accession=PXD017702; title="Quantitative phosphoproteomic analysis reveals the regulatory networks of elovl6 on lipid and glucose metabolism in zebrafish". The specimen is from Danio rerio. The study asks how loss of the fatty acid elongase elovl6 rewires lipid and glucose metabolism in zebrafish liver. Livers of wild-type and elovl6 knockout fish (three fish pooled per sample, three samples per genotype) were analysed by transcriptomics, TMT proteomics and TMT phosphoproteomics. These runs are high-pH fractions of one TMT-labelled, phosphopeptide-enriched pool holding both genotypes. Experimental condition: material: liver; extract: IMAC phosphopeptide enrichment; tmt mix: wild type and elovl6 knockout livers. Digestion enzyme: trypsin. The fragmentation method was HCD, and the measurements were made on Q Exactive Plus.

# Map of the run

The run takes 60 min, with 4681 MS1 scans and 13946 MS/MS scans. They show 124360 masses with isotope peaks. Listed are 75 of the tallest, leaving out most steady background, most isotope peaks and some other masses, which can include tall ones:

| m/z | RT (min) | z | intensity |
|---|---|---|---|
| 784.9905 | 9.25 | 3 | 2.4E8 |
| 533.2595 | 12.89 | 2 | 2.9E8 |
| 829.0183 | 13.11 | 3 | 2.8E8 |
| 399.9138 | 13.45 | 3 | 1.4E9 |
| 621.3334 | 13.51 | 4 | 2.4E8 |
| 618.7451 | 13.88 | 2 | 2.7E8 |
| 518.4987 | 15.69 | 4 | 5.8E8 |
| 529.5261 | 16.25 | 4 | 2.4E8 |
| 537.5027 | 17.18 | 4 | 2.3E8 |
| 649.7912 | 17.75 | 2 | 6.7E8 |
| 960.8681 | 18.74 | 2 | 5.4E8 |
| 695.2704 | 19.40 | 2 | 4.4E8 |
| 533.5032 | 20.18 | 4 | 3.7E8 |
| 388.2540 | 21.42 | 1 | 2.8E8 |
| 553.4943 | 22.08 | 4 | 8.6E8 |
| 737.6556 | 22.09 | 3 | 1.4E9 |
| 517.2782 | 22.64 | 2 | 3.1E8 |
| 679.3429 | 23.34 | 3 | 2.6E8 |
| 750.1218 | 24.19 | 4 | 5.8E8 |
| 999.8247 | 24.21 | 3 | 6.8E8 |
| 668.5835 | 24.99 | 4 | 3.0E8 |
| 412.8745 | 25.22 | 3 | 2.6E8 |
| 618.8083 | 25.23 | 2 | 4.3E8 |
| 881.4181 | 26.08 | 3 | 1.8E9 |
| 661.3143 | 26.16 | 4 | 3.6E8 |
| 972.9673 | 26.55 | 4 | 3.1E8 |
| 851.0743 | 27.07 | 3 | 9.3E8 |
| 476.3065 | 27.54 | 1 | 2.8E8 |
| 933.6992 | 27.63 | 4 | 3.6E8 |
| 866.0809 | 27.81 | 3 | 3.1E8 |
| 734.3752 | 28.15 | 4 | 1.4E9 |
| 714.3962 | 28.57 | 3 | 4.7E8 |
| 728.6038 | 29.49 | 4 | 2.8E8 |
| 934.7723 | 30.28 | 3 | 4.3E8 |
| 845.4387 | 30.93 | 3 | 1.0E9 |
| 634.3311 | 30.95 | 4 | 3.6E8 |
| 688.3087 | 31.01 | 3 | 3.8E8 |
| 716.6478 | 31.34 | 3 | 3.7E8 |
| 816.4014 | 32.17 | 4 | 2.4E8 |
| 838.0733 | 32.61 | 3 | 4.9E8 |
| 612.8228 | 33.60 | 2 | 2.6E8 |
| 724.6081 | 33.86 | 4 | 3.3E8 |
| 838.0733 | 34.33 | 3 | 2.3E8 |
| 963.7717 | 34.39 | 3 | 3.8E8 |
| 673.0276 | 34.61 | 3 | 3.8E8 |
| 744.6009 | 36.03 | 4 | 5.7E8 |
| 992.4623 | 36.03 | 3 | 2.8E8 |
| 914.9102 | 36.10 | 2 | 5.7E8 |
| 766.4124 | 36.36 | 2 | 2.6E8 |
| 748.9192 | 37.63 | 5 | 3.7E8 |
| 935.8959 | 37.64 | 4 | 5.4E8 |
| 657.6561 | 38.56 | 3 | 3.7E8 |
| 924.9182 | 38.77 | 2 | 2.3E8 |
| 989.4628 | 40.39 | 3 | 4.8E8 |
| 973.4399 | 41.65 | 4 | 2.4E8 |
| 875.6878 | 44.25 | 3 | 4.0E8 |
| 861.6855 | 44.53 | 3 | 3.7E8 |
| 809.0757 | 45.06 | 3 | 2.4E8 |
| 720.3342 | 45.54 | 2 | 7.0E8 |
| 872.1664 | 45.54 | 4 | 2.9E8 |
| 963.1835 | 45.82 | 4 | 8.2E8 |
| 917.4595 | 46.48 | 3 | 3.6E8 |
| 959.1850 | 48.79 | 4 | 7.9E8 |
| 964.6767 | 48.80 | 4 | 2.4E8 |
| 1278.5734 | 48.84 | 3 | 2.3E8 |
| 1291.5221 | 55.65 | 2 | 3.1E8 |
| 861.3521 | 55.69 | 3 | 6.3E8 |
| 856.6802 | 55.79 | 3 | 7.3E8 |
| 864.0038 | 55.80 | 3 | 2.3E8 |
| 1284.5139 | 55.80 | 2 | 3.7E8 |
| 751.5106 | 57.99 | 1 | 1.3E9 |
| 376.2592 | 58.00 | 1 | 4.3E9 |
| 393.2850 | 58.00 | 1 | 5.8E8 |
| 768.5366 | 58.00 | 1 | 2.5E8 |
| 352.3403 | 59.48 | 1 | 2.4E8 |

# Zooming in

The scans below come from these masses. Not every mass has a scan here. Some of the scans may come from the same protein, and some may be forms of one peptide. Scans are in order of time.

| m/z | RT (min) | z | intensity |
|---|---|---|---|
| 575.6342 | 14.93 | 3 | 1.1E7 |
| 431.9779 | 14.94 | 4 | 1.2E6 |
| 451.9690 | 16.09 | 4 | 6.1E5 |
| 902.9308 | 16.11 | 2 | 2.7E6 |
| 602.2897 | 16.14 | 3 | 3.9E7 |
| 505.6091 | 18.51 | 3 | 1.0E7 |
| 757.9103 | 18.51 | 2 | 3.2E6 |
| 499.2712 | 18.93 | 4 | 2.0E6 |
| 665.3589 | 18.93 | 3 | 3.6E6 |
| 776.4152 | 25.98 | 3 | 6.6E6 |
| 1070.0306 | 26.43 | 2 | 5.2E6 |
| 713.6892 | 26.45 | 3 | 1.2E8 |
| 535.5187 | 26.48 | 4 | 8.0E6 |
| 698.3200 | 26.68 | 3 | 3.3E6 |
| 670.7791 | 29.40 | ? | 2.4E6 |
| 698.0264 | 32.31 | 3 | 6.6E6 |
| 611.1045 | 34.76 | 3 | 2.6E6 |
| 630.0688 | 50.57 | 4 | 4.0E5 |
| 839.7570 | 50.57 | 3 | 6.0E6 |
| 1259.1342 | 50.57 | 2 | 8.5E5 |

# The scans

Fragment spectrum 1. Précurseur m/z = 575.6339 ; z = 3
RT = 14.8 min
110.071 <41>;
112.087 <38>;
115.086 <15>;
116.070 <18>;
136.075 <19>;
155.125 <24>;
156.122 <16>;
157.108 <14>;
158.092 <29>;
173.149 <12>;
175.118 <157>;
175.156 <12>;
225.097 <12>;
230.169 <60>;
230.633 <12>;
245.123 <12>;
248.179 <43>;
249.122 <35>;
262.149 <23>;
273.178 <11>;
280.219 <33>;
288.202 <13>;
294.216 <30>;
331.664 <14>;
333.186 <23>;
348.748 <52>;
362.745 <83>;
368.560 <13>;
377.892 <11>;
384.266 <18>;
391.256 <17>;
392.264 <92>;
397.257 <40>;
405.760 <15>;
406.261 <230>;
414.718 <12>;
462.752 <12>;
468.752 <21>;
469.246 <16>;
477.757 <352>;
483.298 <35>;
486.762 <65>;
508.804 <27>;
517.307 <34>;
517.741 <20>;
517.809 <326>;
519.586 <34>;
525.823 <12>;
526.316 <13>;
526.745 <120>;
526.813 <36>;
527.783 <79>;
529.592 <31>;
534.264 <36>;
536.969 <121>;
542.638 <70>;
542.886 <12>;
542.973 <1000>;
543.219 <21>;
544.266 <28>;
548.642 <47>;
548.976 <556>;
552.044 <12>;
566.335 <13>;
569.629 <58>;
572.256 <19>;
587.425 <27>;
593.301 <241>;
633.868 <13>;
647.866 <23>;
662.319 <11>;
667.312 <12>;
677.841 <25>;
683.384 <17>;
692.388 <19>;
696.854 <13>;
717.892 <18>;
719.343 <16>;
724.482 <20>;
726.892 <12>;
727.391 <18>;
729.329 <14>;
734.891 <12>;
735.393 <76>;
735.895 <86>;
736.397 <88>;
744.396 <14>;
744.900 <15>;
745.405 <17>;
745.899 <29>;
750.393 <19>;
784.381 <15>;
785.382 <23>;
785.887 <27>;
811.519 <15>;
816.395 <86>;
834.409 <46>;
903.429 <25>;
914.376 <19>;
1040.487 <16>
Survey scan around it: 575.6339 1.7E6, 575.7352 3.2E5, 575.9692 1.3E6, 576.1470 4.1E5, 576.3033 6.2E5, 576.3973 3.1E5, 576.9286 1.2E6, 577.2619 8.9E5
Proposed peptide: [TMT6plex]-K[TMT6plex]HSPGS[Phospho]PYASR (0.99)
Protein: Cyclin-dependent kinase 12 (cdk12, F1R6Y1)
Labelled peaks: imm. H (110.07), imm. R-NH3 (112.09), imm. Y (136.08), y1-H2O (157.11), y1-NH3 (158.09), y1 (175.12), internal-HS (225.10), whole tag (230.17), y2-NH3 (245.12), y2 (262.15), b1²⁺ (294.22), y6-H3PO4²⁺ (331.66), y3 (333.19), b2²⁺ (362.75), b3-H2O²⁺ (397.26), b3²⁺ (406.26), b5²⁺ (483.30), b6-H3PO4²⁺ (517.81), p-H3PO4³⁺ (542.97), b7-H3PO4²⁺ (566.34), p-H2O³⁺ (569.63), b1 (587.43), y5 (593.30), b8-H3PO4²⁺ (647.87), y6-H3PO4 (662.32), b9-H3PO4²⁺ (683.38), b8²⁺ (696.85), y7-H3PO4 (719.34), b2 (724.48), b3 (811.52), y8-H3PO4 (816.40), y9-H3PO4 (903.43), y8 (914.38), y10-H3PO4 (1040.49)

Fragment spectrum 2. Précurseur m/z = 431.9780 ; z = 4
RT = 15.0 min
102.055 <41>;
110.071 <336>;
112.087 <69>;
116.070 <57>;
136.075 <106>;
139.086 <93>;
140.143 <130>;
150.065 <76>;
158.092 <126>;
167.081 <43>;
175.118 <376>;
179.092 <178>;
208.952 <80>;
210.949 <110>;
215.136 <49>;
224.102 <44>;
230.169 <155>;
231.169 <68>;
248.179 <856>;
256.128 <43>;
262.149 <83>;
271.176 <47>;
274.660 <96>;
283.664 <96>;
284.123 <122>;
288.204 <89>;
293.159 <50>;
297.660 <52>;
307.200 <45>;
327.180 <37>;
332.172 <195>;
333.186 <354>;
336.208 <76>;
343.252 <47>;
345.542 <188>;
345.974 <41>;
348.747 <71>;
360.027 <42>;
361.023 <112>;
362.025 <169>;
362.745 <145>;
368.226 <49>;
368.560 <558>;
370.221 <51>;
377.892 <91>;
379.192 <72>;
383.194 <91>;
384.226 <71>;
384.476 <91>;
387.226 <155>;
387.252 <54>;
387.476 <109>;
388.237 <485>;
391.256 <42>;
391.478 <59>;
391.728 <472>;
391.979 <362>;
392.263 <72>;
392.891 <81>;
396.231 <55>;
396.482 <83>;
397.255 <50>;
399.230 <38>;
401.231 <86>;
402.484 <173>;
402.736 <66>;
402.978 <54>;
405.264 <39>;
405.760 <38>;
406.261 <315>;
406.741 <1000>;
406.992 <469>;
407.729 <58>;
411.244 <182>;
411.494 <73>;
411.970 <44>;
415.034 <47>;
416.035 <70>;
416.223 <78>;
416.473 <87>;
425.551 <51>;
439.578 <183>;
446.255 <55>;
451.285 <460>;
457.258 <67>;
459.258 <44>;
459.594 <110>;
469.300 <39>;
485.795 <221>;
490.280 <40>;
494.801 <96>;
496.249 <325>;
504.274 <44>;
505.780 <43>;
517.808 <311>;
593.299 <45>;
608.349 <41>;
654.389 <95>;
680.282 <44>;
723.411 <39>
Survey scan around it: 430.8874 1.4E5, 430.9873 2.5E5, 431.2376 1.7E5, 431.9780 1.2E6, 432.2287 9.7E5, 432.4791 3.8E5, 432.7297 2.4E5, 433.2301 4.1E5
Same neutral mass as scan 1, in a different charge state and at about the same time. The peaks in common include that scan's b2²⁺, b3²⁺, y1, y2, y3 and y5.
Proposed peptide: [TMT6plex]-K[TMT6plex]HSPGS[Phospho]PYASR (0.60); alternatively [TMT6plex]-K[TMT6plex]HS[Phospho]PGSPYASR (0.35)
Protein: Cyclin-dependent kinase 12 (cdk12, F1R6Y1)
Labelled peaks for the leading candidate: imm. H (110.07), imm. R-NH3 (112.09), imm. Y (136.08), y1-NH3 (158.09), y1 (175.12), whole tag (230.17), y2 (262.15), b3³⁺ (271.18), y3 (333.19), b2²⁺ (362.75), b3-H2O²⁺ (397.26), b3²⁺ (406.26), y4 (496.25), b6-H3PO4²⁺ (517.81), y5 (593.30)

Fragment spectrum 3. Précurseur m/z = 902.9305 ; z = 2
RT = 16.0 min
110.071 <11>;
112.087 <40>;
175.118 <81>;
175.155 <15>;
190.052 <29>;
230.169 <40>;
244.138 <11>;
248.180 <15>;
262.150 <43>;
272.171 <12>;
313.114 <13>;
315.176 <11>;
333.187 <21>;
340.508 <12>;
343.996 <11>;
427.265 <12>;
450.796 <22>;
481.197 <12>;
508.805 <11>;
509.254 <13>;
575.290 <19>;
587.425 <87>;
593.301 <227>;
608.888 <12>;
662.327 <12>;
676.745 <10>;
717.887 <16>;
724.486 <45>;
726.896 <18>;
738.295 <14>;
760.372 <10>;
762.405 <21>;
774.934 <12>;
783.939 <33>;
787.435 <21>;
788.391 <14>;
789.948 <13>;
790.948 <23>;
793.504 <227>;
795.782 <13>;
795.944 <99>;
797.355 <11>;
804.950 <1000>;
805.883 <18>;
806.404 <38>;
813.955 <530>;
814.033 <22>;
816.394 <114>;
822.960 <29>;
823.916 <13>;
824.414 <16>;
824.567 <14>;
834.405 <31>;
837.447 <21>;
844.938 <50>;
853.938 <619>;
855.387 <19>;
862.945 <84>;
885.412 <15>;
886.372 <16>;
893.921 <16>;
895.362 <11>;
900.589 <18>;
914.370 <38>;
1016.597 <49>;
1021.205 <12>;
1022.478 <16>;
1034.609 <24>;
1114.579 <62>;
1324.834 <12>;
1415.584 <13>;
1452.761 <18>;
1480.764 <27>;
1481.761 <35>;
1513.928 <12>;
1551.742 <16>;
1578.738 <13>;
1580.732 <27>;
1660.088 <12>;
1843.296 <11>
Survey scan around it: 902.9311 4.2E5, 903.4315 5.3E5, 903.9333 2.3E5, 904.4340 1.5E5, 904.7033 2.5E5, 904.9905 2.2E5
Relative to scan 1, this peptide measures about 79.97 Da heavier. Shared peaks include that scan's b1, b2, y1, y2, y3, y5 and y8.
Proposed peptide: [TMT6plex]-K[TMT6plex]HS[Phospho]PGS[Phospho]PYASR (0.99)
Protein: Cyclin-dependent kinase 12 (cdk12, F1R6Y1)
Labelled peaks: imm. H (110.07), imm. R-NH3 (112.09), y1 (175.12), whole tag (230.17), y2-H2O (244.14), y2 (262.15), y3-H2O (315.18), y3 (333.19), y5-H2O (575.29), b1 (587.43), y5 (593.30), y6-H3PO4 (662.33), b2 (724.49), b3-H3PO4 (793.50), y8-H3PO4 (816.39), p-H3PO4²⁺ (853.94), p-H2O²⁺ (893.92), y8 (914.37), b6-H3PO4 (1114.58)

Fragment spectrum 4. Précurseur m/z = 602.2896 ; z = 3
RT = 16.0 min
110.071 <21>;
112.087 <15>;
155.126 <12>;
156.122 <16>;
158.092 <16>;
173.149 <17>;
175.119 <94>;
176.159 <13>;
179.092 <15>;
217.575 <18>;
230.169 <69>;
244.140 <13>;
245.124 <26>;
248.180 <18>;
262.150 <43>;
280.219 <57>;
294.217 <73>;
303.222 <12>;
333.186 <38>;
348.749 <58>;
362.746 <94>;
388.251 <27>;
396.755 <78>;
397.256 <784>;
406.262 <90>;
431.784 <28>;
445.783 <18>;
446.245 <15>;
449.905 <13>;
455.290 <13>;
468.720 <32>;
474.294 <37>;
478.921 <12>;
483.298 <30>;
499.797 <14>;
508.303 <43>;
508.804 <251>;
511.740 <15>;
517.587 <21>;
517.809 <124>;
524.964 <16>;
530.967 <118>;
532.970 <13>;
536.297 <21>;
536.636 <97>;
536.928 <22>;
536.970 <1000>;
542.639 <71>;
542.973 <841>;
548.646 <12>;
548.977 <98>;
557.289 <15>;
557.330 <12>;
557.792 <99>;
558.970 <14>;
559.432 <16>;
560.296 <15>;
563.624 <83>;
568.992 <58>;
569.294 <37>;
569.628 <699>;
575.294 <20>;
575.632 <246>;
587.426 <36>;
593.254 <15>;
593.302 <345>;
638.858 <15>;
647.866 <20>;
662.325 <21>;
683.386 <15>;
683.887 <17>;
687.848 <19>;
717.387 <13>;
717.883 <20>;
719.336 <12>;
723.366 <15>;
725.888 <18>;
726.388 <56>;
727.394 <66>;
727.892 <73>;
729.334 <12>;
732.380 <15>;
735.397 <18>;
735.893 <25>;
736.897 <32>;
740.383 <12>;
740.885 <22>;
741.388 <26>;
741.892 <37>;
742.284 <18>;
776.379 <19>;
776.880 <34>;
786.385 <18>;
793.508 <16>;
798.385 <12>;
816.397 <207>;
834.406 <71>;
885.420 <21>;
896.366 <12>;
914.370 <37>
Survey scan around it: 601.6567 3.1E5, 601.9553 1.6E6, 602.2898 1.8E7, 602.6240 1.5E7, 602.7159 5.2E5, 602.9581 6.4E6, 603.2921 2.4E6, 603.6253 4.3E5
The same neutral mass as scan 3, at another charge and at about the same time. The peaks in common include scan 3's b1, y1, y2, y3, y5 and y8.
Proposed peptide: [TMT6plex]-K[TMT6plex]HS[Phospho]PGS[Phospho]PYASR (0.99)
Protein: Cyclin-dependent kinase 12 (cdk12, F1R6Y1)
Labelled peaks: imm. H (110.07), imm. R-NH3 (112.09), y1-NH3 (158.09), y1 (175.12), whole tag (230.17), y2-H2O (244.14), y2-NH3 (245.12), y2 (262.15), b1²⁺ (294.22), y3 (333.19), b2²⁺ (362.75), b3-H3PO4²⁺ (397.26), b4-H3PO4²⁺ (445.78), b3²⁺ (446.25), b5-H3PO4²⁺ (474.29), b6-H3PO4²⁺ (557.79), a1 (559.43), p-H3PO4³⁺ (569.63), y5-H2O (575.29), b1 (587.43), y5 (593.30), y6-H3PO4 (662.33), b8-H3PO4²⁺ (687.85), b9-H3PO4²⁺ (723.37), y6-H2O (742.28), b3-H3PO4 (793.51), y8-H3PO4 (816.40), y8-H2O (896.37), y8 (914.37)

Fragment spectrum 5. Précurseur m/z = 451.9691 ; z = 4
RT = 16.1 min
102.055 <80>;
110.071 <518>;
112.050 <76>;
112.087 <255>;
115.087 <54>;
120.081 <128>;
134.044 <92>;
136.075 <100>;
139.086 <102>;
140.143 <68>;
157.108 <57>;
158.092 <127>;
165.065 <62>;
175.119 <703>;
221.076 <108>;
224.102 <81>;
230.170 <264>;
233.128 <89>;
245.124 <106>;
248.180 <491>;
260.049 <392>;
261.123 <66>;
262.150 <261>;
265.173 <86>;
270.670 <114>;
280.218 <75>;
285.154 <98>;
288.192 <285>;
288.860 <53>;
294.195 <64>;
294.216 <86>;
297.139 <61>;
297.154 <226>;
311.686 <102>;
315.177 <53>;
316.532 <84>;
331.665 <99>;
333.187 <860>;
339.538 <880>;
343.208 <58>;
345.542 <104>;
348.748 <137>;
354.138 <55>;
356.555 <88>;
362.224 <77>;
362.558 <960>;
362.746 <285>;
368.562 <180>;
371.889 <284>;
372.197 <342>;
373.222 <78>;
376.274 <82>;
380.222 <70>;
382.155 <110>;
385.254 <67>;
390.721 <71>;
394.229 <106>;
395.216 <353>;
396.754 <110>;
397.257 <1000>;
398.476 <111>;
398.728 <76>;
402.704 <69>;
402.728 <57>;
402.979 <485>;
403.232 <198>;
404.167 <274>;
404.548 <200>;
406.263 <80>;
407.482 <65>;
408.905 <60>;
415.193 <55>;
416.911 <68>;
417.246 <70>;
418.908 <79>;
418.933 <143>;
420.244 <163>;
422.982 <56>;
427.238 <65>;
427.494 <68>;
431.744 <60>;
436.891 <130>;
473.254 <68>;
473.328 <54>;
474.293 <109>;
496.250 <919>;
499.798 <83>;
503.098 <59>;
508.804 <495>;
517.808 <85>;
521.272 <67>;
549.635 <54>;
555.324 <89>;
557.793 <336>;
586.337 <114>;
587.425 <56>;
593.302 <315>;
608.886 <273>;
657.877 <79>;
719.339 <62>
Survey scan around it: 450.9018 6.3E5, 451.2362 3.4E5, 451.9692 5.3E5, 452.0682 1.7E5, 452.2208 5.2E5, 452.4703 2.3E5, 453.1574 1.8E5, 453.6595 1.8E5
Same neutral mass as scan 4, in a different charge state and at about the same time. Recurring here: scan 4's b1, b1²⁺, b2²⁺, y1, y2, y3 and y5.
Proposed peptide: [TMT6plex]-K[TMT6plex]HS[Phospho]PGS[Phospho]PYASR (0.99)
Protein: Cyclin-dependent kinase 12 (cdk12, F1R6Y1)
Labelled peaks: imm. H (110.07), imm. R-NH3 (112.09), imm. Y (136.08), y1-H2O (157.11), y1-NH3 (158.09), y1 (175.12), whole tag (230.17), y2-NH3 (245.12), y2 (262.15), b1²⁺ (294.22), y5²⁺ (297.15), y3-H2O (315.18), y6-H3PO4²⁺ (331.67), y3 (333.19), b2²⁺ (362.75), b3-H3PO4²⁺ (397.26), b5-H3PO4²⁺ (474.29), y4 (496.25), b6-H3PO4²⁺ (557.79), b1 (587.43), y5 (593.30), y7-H3PO4 (719.34)

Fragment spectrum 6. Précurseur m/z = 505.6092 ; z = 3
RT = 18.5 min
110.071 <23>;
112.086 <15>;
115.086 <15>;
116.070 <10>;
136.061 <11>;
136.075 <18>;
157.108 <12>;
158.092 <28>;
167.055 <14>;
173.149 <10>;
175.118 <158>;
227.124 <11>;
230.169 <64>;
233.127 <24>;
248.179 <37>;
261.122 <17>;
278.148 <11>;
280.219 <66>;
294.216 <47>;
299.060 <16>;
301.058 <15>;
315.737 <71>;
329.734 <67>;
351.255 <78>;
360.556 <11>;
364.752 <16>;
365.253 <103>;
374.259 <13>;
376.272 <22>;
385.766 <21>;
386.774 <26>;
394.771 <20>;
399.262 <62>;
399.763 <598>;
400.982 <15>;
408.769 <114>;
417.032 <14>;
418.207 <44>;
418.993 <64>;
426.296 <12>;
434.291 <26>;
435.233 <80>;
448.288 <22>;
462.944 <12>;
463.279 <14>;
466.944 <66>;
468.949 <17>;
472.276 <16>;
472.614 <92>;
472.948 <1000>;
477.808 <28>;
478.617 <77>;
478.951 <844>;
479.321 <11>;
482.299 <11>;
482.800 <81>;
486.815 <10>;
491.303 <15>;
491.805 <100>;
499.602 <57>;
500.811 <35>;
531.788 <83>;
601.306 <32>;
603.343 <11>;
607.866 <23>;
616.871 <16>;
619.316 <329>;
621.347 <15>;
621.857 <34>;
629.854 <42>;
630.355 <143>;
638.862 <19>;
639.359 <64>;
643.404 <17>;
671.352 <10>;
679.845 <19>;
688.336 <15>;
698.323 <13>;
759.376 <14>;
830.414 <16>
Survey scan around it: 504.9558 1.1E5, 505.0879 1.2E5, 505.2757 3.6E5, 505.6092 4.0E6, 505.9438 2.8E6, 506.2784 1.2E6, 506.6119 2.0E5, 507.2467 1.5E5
Proposed peptide: [TMT6plex]-K[TMT6plex]AAS[Phospho]PSPYR (0.99)
Protein: Cyclin-dependent kinase 12 (cdk12, F1R6Y1)
Labelled peaks: imm. R-NH3 (112.09), imm. Y (136.08), y1-H2O (157.11), y1-NH3 (158.09), y1 (175.12), whole tag (230.17), internal-PY-CO (233.13), internal-PY (261.12), b1²⁺ (294.22), b2²⁺ (329.73), b3²⁺ (365.25), b4-H3PO4²⁺ (399.76), y3-NH3 (418.21), y3 (435.23), b5-H3PO4²⁺ (448.29), p-H3PO4³⁺ (472.95), b6-H3PO4²⁺ (491.81), p-H2O³⁺ (499.60), b6-H2O²⁺ (531.79), y5-H2O (601.31), y5 (619.32), b8-H3PO4²⁺ (621.86), y6-H3PO4 (688.34), y7-H3PO4 (759.38), y8-H3PO4 (830.41)

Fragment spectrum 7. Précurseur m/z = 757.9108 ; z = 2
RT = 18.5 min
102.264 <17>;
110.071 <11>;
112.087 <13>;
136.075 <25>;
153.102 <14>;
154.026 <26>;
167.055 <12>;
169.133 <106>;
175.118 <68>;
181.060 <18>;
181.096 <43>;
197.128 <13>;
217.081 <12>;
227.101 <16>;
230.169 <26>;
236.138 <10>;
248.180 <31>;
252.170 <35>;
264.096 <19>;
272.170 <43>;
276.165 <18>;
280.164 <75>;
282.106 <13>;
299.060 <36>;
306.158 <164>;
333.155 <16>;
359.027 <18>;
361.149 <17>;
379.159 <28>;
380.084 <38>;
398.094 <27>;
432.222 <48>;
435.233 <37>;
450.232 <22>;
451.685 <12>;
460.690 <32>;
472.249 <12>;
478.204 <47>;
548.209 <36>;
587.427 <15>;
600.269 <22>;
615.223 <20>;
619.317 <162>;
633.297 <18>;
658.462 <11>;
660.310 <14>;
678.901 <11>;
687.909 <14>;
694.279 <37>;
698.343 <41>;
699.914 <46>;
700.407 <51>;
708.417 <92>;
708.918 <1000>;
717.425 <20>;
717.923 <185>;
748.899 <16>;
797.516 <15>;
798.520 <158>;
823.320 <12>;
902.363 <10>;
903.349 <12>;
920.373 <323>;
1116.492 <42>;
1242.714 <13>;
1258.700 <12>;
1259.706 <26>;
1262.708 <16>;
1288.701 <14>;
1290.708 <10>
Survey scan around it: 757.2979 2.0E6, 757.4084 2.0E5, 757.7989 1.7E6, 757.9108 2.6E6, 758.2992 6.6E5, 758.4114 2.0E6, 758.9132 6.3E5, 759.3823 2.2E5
The same neutral mass as scan 6, in a different charge state and at about the same time. Recurring here: scan 6's y1, y3 and y5.
Proposed peptide: [TMT6plex]-K[TMT6plex]AAS[Phospho]PSPYR (0.95)
Protein: Cyclin-dependent kinase 12 (cdk12, F1R6Y1)
Labelled peaks: imm. R-NH3 (112.09), imm. Y (136.08), y1 (175.12), whole tag (230.17), y3 (435.23), b1 (587.43), y5 (619.32), b2 (658.46), p-H3PO4²⁺ (708.92), p-H2O²⁺ (748.90), b4-H3PO4 (798.52), b8-H3PO4 (1242.71)

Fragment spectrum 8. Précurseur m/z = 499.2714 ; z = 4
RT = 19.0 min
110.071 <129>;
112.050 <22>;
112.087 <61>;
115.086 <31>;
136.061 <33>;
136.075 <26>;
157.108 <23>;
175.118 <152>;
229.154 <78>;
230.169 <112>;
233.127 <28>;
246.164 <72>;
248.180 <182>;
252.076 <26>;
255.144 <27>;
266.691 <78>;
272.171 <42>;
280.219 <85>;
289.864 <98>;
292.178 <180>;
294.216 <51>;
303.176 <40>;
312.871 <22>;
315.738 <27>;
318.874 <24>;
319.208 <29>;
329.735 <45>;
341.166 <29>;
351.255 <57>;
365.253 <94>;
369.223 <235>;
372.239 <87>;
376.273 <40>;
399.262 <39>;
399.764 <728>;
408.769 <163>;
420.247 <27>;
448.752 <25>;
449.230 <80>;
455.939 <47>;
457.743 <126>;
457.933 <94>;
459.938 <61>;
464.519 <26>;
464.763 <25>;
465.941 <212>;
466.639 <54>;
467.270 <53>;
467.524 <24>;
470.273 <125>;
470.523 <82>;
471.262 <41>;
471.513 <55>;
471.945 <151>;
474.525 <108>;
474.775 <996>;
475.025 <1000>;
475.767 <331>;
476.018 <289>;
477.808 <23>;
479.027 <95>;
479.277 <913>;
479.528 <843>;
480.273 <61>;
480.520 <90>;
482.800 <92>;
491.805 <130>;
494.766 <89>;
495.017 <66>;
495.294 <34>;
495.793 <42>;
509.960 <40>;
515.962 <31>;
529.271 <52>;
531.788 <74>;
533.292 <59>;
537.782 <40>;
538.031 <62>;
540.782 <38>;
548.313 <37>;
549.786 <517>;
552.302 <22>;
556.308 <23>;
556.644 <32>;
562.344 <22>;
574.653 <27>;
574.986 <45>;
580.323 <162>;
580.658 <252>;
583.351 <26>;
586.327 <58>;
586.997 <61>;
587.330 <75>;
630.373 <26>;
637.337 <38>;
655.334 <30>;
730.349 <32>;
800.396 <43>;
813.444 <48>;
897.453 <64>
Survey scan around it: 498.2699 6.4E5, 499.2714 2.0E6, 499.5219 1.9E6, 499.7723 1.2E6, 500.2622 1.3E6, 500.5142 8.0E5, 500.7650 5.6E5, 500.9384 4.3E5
Relative to scan 6, the neutral mass is about 479.25 Da heavier. Shared peaks include scan 6's b1²⁺, b2²⁺, b3²⁺ and y1.
Proposed peptide: [TMT6plex]-K[TMT6plex]AAS[Phospho]PSPYREPPR (0.98)
Protein: Cyclin-dependent kinase 12 (cdk12, F1R6Y1)
Labelled peaks: imm. R-NH3 (112.09), imm. Y (136.08), y1-H2O (157.11), y1 (175.12), whole tag (230.17), y2-NH3 (255.14), y2 (272.17), b1²⁺ (294.22), b2²⁺ (329.74), b3²⁺ (365.25), y3 (369.22), b4-H3PO4²⁺ (399.76), b4²⁺ (448.75), y7-NH3²⁺ (449.23), y7²⁺ (457.74), p-H3PO4⁴⁺ (474.78), p-H3PO4⁴⁺ iso1 (475.03), b6-H3PO4²⁺ (491.81), p-H2O⁴⁺ (494.77), p-NH3⁴⁺ (495.02), b6-H2O²⁺ (531.79), y9-H2O²⁺ (540.78), y9²⁺ (549.79), y5-NH3 (637.34), y12-H3PO4²⁺ (655.33), internal-PSPYRE (730.35), y6-NH3 (800.40), y7-NH3 (897.45)

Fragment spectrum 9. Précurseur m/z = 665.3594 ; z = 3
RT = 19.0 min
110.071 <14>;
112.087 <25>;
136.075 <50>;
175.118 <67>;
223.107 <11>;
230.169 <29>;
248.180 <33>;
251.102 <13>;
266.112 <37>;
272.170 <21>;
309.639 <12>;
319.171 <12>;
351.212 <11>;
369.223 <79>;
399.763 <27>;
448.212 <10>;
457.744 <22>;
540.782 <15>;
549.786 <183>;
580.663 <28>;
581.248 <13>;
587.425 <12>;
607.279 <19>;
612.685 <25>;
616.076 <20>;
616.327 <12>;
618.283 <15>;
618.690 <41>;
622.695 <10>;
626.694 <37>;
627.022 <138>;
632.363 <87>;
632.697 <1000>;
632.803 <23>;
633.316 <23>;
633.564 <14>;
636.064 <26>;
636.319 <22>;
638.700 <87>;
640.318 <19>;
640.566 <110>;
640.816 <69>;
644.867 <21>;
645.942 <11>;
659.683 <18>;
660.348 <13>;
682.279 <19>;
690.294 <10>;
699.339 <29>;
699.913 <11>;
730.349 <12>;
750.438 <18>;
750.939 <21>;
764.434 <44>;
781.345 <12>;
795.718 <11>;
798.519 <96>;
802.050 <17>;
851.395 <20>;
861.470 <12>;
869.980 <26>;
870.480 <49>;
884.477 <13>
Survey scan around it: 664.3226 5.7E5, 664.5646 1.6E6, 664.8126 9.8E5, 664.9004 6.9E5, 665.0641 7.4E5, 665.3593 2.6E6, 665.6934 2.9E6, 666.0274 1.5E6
The same neutral mass as scan 8, in a different charge state and at about the same time. Recurring here: scan 8's y1, y2, y3, y7²⁺ and y9²⁺.
Proposed peptide: [TMT6plex]-K[TMT6plex]AAS[Phospho]PSPYREPPR (0.98)
Protein: Cyclin-dependent kinase 12 (cdk12, F1R6Y1)
Labelled peaks: imm. R-NH3 (112.09), imm. Y (136.08), y1 (175.12), whole tag (230.17), y2 (272.17), y5-NH3²⁺ (319.17), y3-H2O (351.21), y3 (369.22), b4-H3PO4²⁺ (399.76), y7²⁺ (457.74), y9-H2O²⁺ (540.78), y9²⁺ (549.79), b1 (587.43), p-H3PO4³⁺ (632.70), p-NH3³⁺ (659.68), b9-H3PO4²⁺ (699.91), internal-PSPYRE (730.35), b10-H3PO4²⁺ (764.43), b4-H3PO4 (798.52)

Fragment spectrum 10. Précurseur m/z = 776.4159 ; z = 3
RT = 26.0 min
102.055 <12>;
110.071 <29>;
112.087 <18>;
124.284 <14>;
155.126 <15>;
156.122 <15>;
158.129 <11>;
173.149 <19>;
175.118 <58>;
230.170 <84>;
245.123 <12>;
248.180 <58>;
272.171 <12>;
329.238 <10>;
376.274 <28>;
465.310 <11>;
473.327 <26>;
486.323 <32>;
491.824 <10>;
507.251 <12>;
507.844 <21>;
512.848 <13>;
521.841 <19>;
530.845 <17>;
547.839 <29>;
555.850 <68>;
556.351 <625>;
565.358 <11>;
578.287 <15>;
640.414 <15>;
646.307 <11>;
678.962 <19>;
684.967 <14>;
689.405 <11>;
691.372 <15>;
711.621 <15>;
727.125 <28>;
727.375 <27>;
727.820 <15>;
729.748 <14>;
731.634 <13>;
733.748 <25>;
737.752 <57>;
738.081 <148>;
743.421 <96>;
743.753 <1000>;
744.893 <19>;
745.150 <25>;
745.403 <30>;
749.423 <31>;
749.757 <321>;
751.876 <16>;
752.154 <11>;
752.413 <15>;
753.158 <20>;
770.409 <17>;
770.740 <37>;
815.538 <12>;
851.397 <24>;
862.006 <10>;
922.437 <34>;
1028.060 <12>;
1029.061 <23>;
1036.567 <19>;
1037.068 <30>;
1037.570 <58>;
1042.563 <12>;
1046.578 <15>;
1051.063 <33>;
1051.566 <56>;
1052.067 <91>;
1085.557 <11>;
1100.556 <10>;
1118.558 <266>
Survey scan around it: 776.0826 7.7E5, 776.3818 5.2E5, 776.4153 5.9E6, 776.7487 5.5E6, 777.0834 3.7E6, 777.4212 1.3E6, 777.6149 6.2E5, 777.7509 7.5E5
Proposed peptide: [TMT6plex]-VK[TMT6plex]ERAS[Phospho]PVAC[Carbamidomethyl]LAASSSR (0.99)
Protein: Cyclin-dependent kinase 12 (cdk12, F1R6Y1)
Labelled peaks: imm. E (102.06), imm. R-NH3 (112.09), y1 (175.12), whole tag (230.17), y2-NH3 (245.12), b1 (329.24), b4²⁺ (486.32), y5 (507.25), b5²⁺ (521.84), b6-H3PO4²⁺ (556.35), y6 (578.29), y7 (691.37), p-H3PO4³⁺ (743.75), p-H2O³⁺ (770.41), p-NH3³⁺ (770.74), b3 (815.54), y8 (851.40), b12-H3PO4²⁺ (862.01), y9 (922.44), y11-H2O (1100.56), y11 (1118.56)

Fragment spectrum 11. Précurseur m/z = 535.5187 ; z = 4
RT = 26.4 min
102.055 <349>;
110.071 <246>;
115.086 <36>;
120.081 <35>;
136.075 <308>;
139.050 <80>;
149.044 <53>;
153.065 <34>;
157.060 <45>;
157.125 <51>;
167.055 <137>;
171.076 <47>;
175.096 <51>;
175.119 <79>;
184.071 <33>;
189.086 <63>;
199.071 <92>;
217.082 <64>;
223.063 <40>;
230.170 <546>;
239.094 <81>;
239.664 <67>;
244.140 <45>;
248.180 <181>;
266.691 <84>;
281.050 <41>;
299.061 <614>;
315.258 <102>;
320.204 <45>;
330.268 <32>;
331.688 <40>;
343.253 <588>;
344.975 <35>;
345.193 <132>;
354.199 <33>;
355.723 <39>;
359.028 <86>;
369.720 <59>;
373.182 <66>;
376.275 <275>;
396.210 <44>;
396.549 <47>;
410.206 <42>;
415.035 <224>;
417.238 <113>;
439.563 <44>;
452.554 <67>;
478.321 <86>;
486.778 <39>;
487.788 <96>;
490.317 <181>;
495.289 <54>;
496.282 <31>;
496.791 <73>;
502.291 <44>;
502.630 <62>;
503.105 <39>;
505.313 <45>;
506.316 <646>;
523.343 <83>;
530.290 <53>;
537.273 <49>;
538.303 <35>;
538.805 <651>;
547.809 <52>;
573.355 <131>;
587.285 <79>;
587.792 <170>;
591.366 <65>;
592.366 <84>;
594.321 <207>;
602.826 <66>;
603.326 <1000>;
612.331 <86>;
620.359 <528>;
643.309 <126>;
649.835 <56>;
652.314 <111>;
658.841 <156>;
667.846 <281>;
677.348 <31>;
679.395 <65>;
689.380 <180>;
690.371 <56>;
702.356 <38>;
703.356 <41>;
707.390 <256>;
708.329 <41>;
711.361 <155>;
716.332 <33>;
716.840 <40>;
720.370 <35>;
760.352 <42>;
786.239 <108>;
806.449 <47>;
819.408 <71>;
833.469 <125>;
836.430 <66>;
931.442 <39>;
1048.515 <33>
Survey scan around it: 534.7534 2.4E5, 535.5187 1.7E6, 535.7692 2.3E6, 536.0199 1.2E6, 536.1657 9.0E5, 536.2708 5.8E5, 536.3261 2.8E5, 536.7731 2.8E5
Proposed peptide: [TMT6plex]-LYNSEESRPYT[Phospho]NK[TMT6plex] (0.98)
Protein: Cyclin-dependent kinase 12 (cdk12, F1R6Y1)
Labelled peaks: imm. E (102.06), imm. Y (136.08), internal-SE-CO (189.09), internal-SE-H2O (199.07), internal-SE (217.08), whole tag (230.17), internal-SR (244.14), a1 (315.26), b1 (343.25), internal-ESR (373.18), y1 (376.28), y5-H3PO4²⁺ (417.24), a2 (478.32), y2 (490.32), y6-H3PO4²⁺ (495.29), b2 (506.32), y7-H3PO4²⁺ (538.81), y3-H3PO4 (573.36), y7²⁺ (587.79), a3 (592.37), b3 (620.36), y8-H2O²⁺ (643.31), y8²⁺ (652.31), y9-H3PO4²⁺ (667.85), a4 (679.40), b4-H2O (689.38), b4-NH3 (690.37), b4 (707.39), y10-H3PO4²⁺ (711.36), y9²⁺ (716.84), y10²⁺ (760.35), b5-NH3 (819.41), y5-H3PO4 (833.47), b5 (836.43), y5 (931.44)

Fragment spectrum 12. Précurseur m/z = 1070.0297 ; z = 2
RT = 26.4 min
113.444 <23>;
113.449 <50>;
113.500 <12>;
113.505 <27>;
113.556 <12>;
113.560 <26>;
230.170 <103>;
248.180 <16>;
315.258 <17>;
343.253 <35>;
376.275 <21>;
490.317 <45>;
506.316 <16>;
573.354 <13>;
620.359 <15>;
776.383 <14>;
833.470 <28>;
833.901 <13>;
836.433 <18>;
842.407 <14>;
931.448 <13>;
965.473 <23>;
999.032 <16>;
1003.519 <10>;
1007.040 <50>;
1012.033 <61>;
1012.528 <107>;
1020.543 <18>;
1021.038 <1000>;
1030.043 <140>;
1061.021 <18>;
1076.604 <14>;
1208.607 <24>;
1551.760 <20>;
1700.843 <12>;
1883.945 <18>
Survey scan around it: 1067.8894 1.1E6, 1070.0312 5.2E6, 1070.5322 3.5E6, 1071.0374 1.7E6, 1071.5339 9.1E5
Same neutral mass as scan 11, at another charge and at about the same time. Recurring here: scan 11's b1, b2, b3, b5, y1, y2 and y5.
Proposed peptide: [TMT6plex]-LYNSEESRPYT[Phospho]NK[TMT6plex] (0.99)
Protein: Cyclin-dependent kinase 12 (cdk12, F1R6Y1)
Labelled peaks: whole tag (230.17), a1 (315.26), b1 (343.25), y1 (376.28), y2 (490.32), b2 (506.32), y3-H3PO4 (573.35), b3 (620.36), b11-H3PO4²⁺ (776.38), y5-H3PO4 (833.47), b5 (836.43), y5 (931.45), b6 (965.47), p-H3PO4²⁺ (1021.04), p-H2O²⁺ (1061.02), y7-H3PO4 (1076.60), b8 (1208.61), b11-H3PO4 (1551.76)

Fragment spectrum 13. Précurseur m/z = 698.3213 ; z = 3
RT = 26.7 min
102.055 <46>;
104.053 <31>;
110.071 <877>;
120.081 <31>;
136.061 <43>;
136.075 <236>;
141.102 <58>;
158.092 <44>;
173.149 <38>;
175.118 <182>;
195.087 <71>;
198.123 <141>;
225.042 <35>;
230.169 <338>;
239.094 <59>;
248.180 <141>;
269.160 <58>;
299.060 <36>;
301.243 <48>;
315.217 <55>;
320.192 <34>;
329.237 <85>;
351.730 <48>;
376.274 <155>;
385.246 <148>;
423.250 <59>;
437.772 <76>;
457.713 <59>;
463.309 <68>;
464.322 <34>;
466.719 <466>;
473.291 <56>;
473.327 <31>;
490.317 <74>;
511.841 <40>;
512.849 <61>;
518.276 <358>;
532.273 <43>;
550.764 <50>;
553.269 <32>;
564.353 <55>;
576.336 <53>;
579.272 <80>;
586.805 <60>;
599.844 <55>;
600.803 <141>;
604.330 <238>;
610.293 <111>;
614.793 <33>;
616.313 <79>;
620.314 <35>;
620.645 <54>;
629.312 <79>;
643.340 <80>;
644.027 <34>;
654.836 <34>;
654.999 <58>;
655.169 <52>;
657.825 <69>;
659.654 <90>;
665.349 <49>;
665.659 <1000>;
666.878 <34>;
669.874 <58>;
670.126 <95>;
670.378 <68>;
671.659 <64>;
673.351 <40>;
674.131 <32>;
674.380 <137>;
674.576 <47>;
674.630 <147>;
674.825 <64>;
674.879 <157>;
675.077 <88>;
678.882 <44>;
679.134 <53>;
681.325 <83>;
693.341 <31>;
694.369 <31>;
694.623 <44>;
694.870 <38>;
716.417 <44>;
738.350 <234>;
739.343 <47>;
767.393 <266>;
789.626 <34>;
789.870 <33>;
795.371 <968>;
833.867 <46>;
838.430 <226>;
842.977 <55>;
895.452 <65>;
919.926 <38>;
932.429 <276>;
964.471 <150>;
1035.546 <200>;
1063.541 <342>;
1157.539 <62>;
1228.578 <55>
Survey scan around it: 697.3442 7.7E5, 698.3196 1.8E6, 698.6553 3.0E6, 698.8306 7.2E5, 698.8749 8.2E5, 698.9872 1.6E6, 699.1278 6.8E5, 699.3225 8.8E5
Proposed peptide: [TMT6plex]-VSGMYAGS[Phospho]VHGGAGGYGTR (0.99)
Protein: Keratin 91 (krt91, Q6DHB6) (or a close relative)
Labelled peaks: imm. M (104.05), imm. H (110.07), imm. Y (136.08), y1-NH3 (158.09), y1 (175.12), internal-HG (195.09), whole tag (230.17), a1 (301.24), b1 (329.24), y10-H2O²⁺ (457.71), y10²⁺ (466.72), b3 (473.29), y12-H3PO4²⁺ (550.76), y5 (553.27), a4 (576.34), y13-H3PO4²⁺ (579.27), b10-H3PO4²⁺ (600.80), b4 (604.33), y6 (610.29), y14-H3PO4²⁺ (614.79), b11-H3PO4²⁺ (629.31), b12-H3PO4²⁺ (657.83), p-H3PO4³⁺ (665.66), y7 (681.33), b13-H3PO4²⁺ (693.34), y8 (738.35), b5 (767.39), y9 (795.37), y18-H3PO4²⁺ (833.87), b6 (838.43), b7 (895.45), y10 (932.43), b8-H3PO4 (964.47), b9-H3PO4 (1063.54), y13-H3PO4 (1157.54), y14-H3PO4 (1228.58)

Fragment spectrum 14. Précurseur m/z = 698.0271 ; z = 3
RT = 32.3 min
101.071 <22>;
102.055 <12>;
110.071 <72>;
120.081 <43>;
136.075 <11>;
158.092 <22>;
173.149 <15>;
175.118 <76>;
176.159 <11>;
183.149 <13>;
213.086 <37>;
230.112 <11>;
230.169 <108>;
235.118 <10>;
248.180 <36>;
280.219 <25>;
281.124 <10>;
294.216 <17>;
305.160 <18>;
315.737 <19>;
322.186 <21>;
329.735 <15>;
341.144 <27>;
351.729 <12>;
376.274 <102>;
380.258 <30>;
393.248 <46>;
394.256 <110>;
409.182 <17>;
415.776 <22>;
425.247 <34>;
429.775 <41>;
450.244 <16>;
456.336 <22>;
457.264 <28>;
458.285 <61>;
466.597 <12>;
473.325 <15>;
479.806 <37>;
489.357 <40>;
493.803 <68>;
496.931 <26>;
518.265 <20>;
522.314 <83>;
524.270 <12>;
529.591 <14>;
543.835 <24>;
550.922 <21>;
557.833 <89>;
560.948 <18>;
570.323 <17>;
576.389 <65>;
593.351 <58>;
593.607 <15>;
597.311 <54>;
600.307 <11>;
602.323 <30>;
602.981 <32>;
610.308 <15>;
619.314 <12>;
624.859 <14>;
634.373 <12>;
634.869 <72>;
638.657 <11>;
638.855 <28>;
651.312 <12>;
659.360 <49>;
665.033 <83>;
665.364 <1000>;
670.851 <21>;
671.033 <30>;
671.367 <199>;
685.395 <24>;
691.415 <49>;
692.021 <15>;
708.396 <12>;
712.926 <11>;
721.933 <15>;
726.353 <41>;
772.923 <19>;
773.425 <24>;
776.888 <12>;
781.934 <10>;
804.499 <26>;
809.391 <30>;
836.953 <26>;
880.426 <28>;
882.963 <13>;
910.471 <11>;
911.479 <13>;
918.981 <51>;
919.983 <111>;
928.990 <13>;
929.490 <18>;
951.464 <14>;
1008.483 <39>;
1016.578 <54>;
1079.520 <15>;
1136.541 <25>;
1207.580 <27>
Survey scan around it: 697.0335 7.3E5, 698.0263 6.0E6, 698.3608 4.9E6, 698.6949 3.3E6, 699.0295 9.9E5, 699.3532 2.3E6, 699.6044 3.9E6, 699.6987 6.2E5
Proposed peptide: [TMT6plex]-K[TMT6plex]AEAGAGAAT[Phospho]EFQFR (0.99)
Protein: Ribosomal protein S10 (rps10, Q7T1J9)
Labelled peaks: imm. Q (101.07), imm. E (102.06), imm. F (120.08), y1-NH3 (158.09), y1 (175.12), whole tag (230.17), b1²⁺ (294.22), y2-NH3 (305.16), y2 (322.19), b2²⁺ (329.74), b3²⁺ (394.26), b4²⁺ (429.78), y3 (450.24), b5²⁺ (458.29), b6²⁺ (493.80), b7²⁺ (522.31), b8²⁺ (557.83), b9²⁺ (593.35), y4 (597.31), b10-H3PO4²⁺ (634.87), p-H3PO4³⁺ (665.36), p-H2O³⁺ (692.02), y5 (726.35), b12-H3PO4²⁺ (772.92), b12-H3PO4²⁺ iso1 (773.43), y6-H3PO4 (809.39), b13-H3PO4²⁺ (836.95), y7-H3PO4 (880.43), y8-H3PO4 (951.46), y9-H3PO4 (1008.48), y10-H3PO4 (1079.52), y11-H3PO4 (1136.54), y12-H3PO4 (1207.58)

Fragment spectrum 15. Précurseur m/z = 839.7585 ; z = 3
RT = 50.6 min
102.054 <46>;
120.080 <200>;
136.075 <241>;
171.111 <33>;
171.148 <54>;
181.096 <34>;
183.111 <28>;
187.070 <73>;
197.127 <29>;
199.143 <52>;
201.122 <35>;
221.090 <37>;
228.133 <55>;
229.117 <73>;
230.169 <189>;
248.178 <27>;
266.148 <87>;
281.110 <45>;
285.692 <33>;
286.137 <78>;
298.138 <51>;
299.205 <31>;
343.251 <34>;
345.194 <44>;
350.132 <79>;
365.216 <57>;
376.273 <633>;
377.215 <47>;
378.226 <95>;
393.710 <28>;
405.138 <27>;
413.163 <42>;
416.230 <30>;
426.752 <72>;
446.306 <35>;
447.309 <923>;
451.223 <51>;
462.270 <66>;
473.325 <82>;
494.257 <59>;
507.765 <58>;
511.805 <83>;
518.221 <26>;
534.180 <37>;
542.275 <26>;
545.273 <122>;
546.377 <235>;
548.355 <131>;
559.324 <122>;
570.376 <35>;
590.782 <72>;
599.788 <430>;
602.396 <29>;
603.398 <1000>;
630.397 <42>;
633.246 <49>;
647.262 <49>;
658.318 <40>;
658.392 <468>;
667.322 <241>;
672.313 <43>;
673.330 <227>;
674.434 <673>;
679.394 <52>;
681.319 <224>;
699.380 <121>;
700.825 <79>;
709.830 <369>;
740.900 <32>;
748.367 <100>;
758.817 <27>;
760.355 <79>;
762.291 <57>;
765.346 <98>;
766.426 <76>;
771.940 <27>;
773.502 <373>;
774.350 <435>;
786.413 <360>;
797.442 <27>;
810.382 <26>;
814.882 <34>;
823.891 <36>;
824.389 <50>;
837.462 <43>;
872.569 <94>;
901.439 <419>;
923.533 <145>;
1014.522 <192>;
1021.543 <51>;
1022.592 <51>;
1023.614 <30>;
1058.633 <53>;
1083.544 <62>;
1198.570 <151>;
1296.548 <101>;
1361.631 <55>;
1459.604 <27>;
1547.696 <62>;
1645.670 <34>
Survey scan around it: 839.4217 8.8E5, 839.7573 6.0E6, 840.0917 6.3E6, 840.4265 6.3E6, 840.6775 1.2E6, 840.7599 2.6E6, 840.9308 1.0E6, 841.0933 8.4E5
Proposed peptide: [TMT6plex]-DAEQLDLS[Phospho]DYGEVVAGVAK[TMT6plex] (0.99)
Protein: Cyclin-dependent kinase 12 (cdk12, F1R6Y1)
Labelled peaks: imm. E (102.05), imm. Y (136.08), internal-VA (171.11), internal-VV-CO (171.15), internal-GE (187.07), internal-VV (199.14), internal-LD-CO (201.12), internal-YG (221.09), internal-VAG (228.13), internal-LD (229.12), whole tag (230.17), internal-GEV (286.14), b1 (345.19), internal-YGE (350.13), y1 (376.27), b2 (416.23), y2 (447.31), b3 (545.27), y3 (546.38), y4 (603.40), b4 (673.33), y5 (674.43), y6 (773.50), b5 (786.41), y7 (872.57), b6 (901.44), b7 (1014.52), y9 (1058.63), b8-H3PO4 (1083.54), b9-H3PO4 (1198.57), b9 (1296.55), b10-H3PO4 (1361.63), b10 (1459.60), b12-H3PO4 (1547.70), b12 (1645.67)

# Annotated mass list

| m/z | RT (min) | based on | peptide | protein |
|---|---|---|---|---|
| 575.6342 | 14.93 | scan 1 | [TMT6plex]-K[TMT6plex]HSPGS[Phospho]PYASR | cdk12 |
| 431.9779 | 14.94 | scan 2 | [TMT6plex]-K[TMT6plex]HSPGS[Phospho]PYASR (site uncertain) | cdk12 |
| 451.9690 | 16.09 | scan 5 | [TMT6plex]-K[TMT6plex]HS[Phospho]PGS[Phospho]PYASR | cdk12 |
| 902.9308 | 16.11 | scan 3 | [TMT6plex]-K[TMT6plex]HS[Phospho]PGS[Phospho]PYASR | cdk12 |
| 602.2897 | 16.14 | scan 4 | [TMT6plex]-K[TMT6plex]HS[Phospho]PGS[Phospho]PYASR | cdk12 |
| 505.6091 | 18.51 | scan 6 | [TMT6plex]-K[TMT6plex]AAS[Phospho]PSPYR | cdk12 |
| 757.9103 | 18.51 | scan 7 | [TMT6plex]-K[TMT6plex]AAS[Phospho]PSPYR | cdk12 |
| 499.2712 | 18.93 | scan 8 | [TMT6plex]-K[TMT6plex]AAS[Phospho]PSPYREPPR | cdk12 |
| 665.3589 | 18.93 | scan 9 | [TMT6plex]-K[TMT6plex]AAS[Phospho]PSPYREPPR | cdk12 |
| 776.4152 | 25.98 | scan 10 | [TMT6plex]-VK[TMT6plex]ERAS[Phospho]PVAC[Carbamidomethyl]LAASSSR | cdk12 |
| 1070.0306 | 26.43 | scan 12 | [TMT6plex]-LYNSEESRPYT[Phospho]NK[TMT6plex] | cdk12 |
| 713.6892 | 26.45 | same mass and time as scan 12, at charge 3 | [TMT6plex]-LYNSEESRPYT[Phospho]NK[TMT6plex] | cdk12 |
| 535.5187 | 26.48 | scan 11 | [TMT6plex]-LYNSEESRPYT[Phospho]NK[TMT6plex] | cdk12 |
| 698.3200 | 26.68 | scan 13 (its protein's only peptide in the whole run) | [TMT6plex]-VSGMYAGS[Phospho]VHGGAGGYGTR | krt91 (or a close relative) (rests on one peptide) |
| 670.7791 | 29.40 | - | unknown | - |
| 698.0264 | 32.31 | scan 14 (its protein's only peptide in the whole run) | [TMT6plex]-K[TMT6plex]AEAGAGAAT[Phospho]EFQFR | rps10 (rests on one peptide) |
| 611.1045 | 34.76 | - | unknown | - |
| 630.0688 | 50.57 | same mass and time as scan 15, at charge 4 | [TMT6plex]-DAEQLDLS[Phospho]DYGEVVAGVAK[TMT6plex] | cdk12 |
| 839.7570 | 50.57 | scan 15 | [TMT6plex]-DAEQLDLS[Phospho]DYGEVVAGVAK[TMT6plex] | cdk12 |
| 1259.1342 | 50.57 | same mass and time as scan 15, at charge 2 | [TMT6plex]-DAEQLDLS[Phospho]DYGEVVAGVAK[TMT6plex] | cdk12 |

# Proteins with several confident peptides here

- Scans 1, 2, 3, 4, 5, 6, 7, 8, 9, 10, 11, 12 and 15: 6 peptides of Cyclin-dependent kinase 12 (cdk12, F1R6Y1). These scans cover residues 110-128, 176-192, 295-307, 336-346 and 831-843 of its 1293 residues.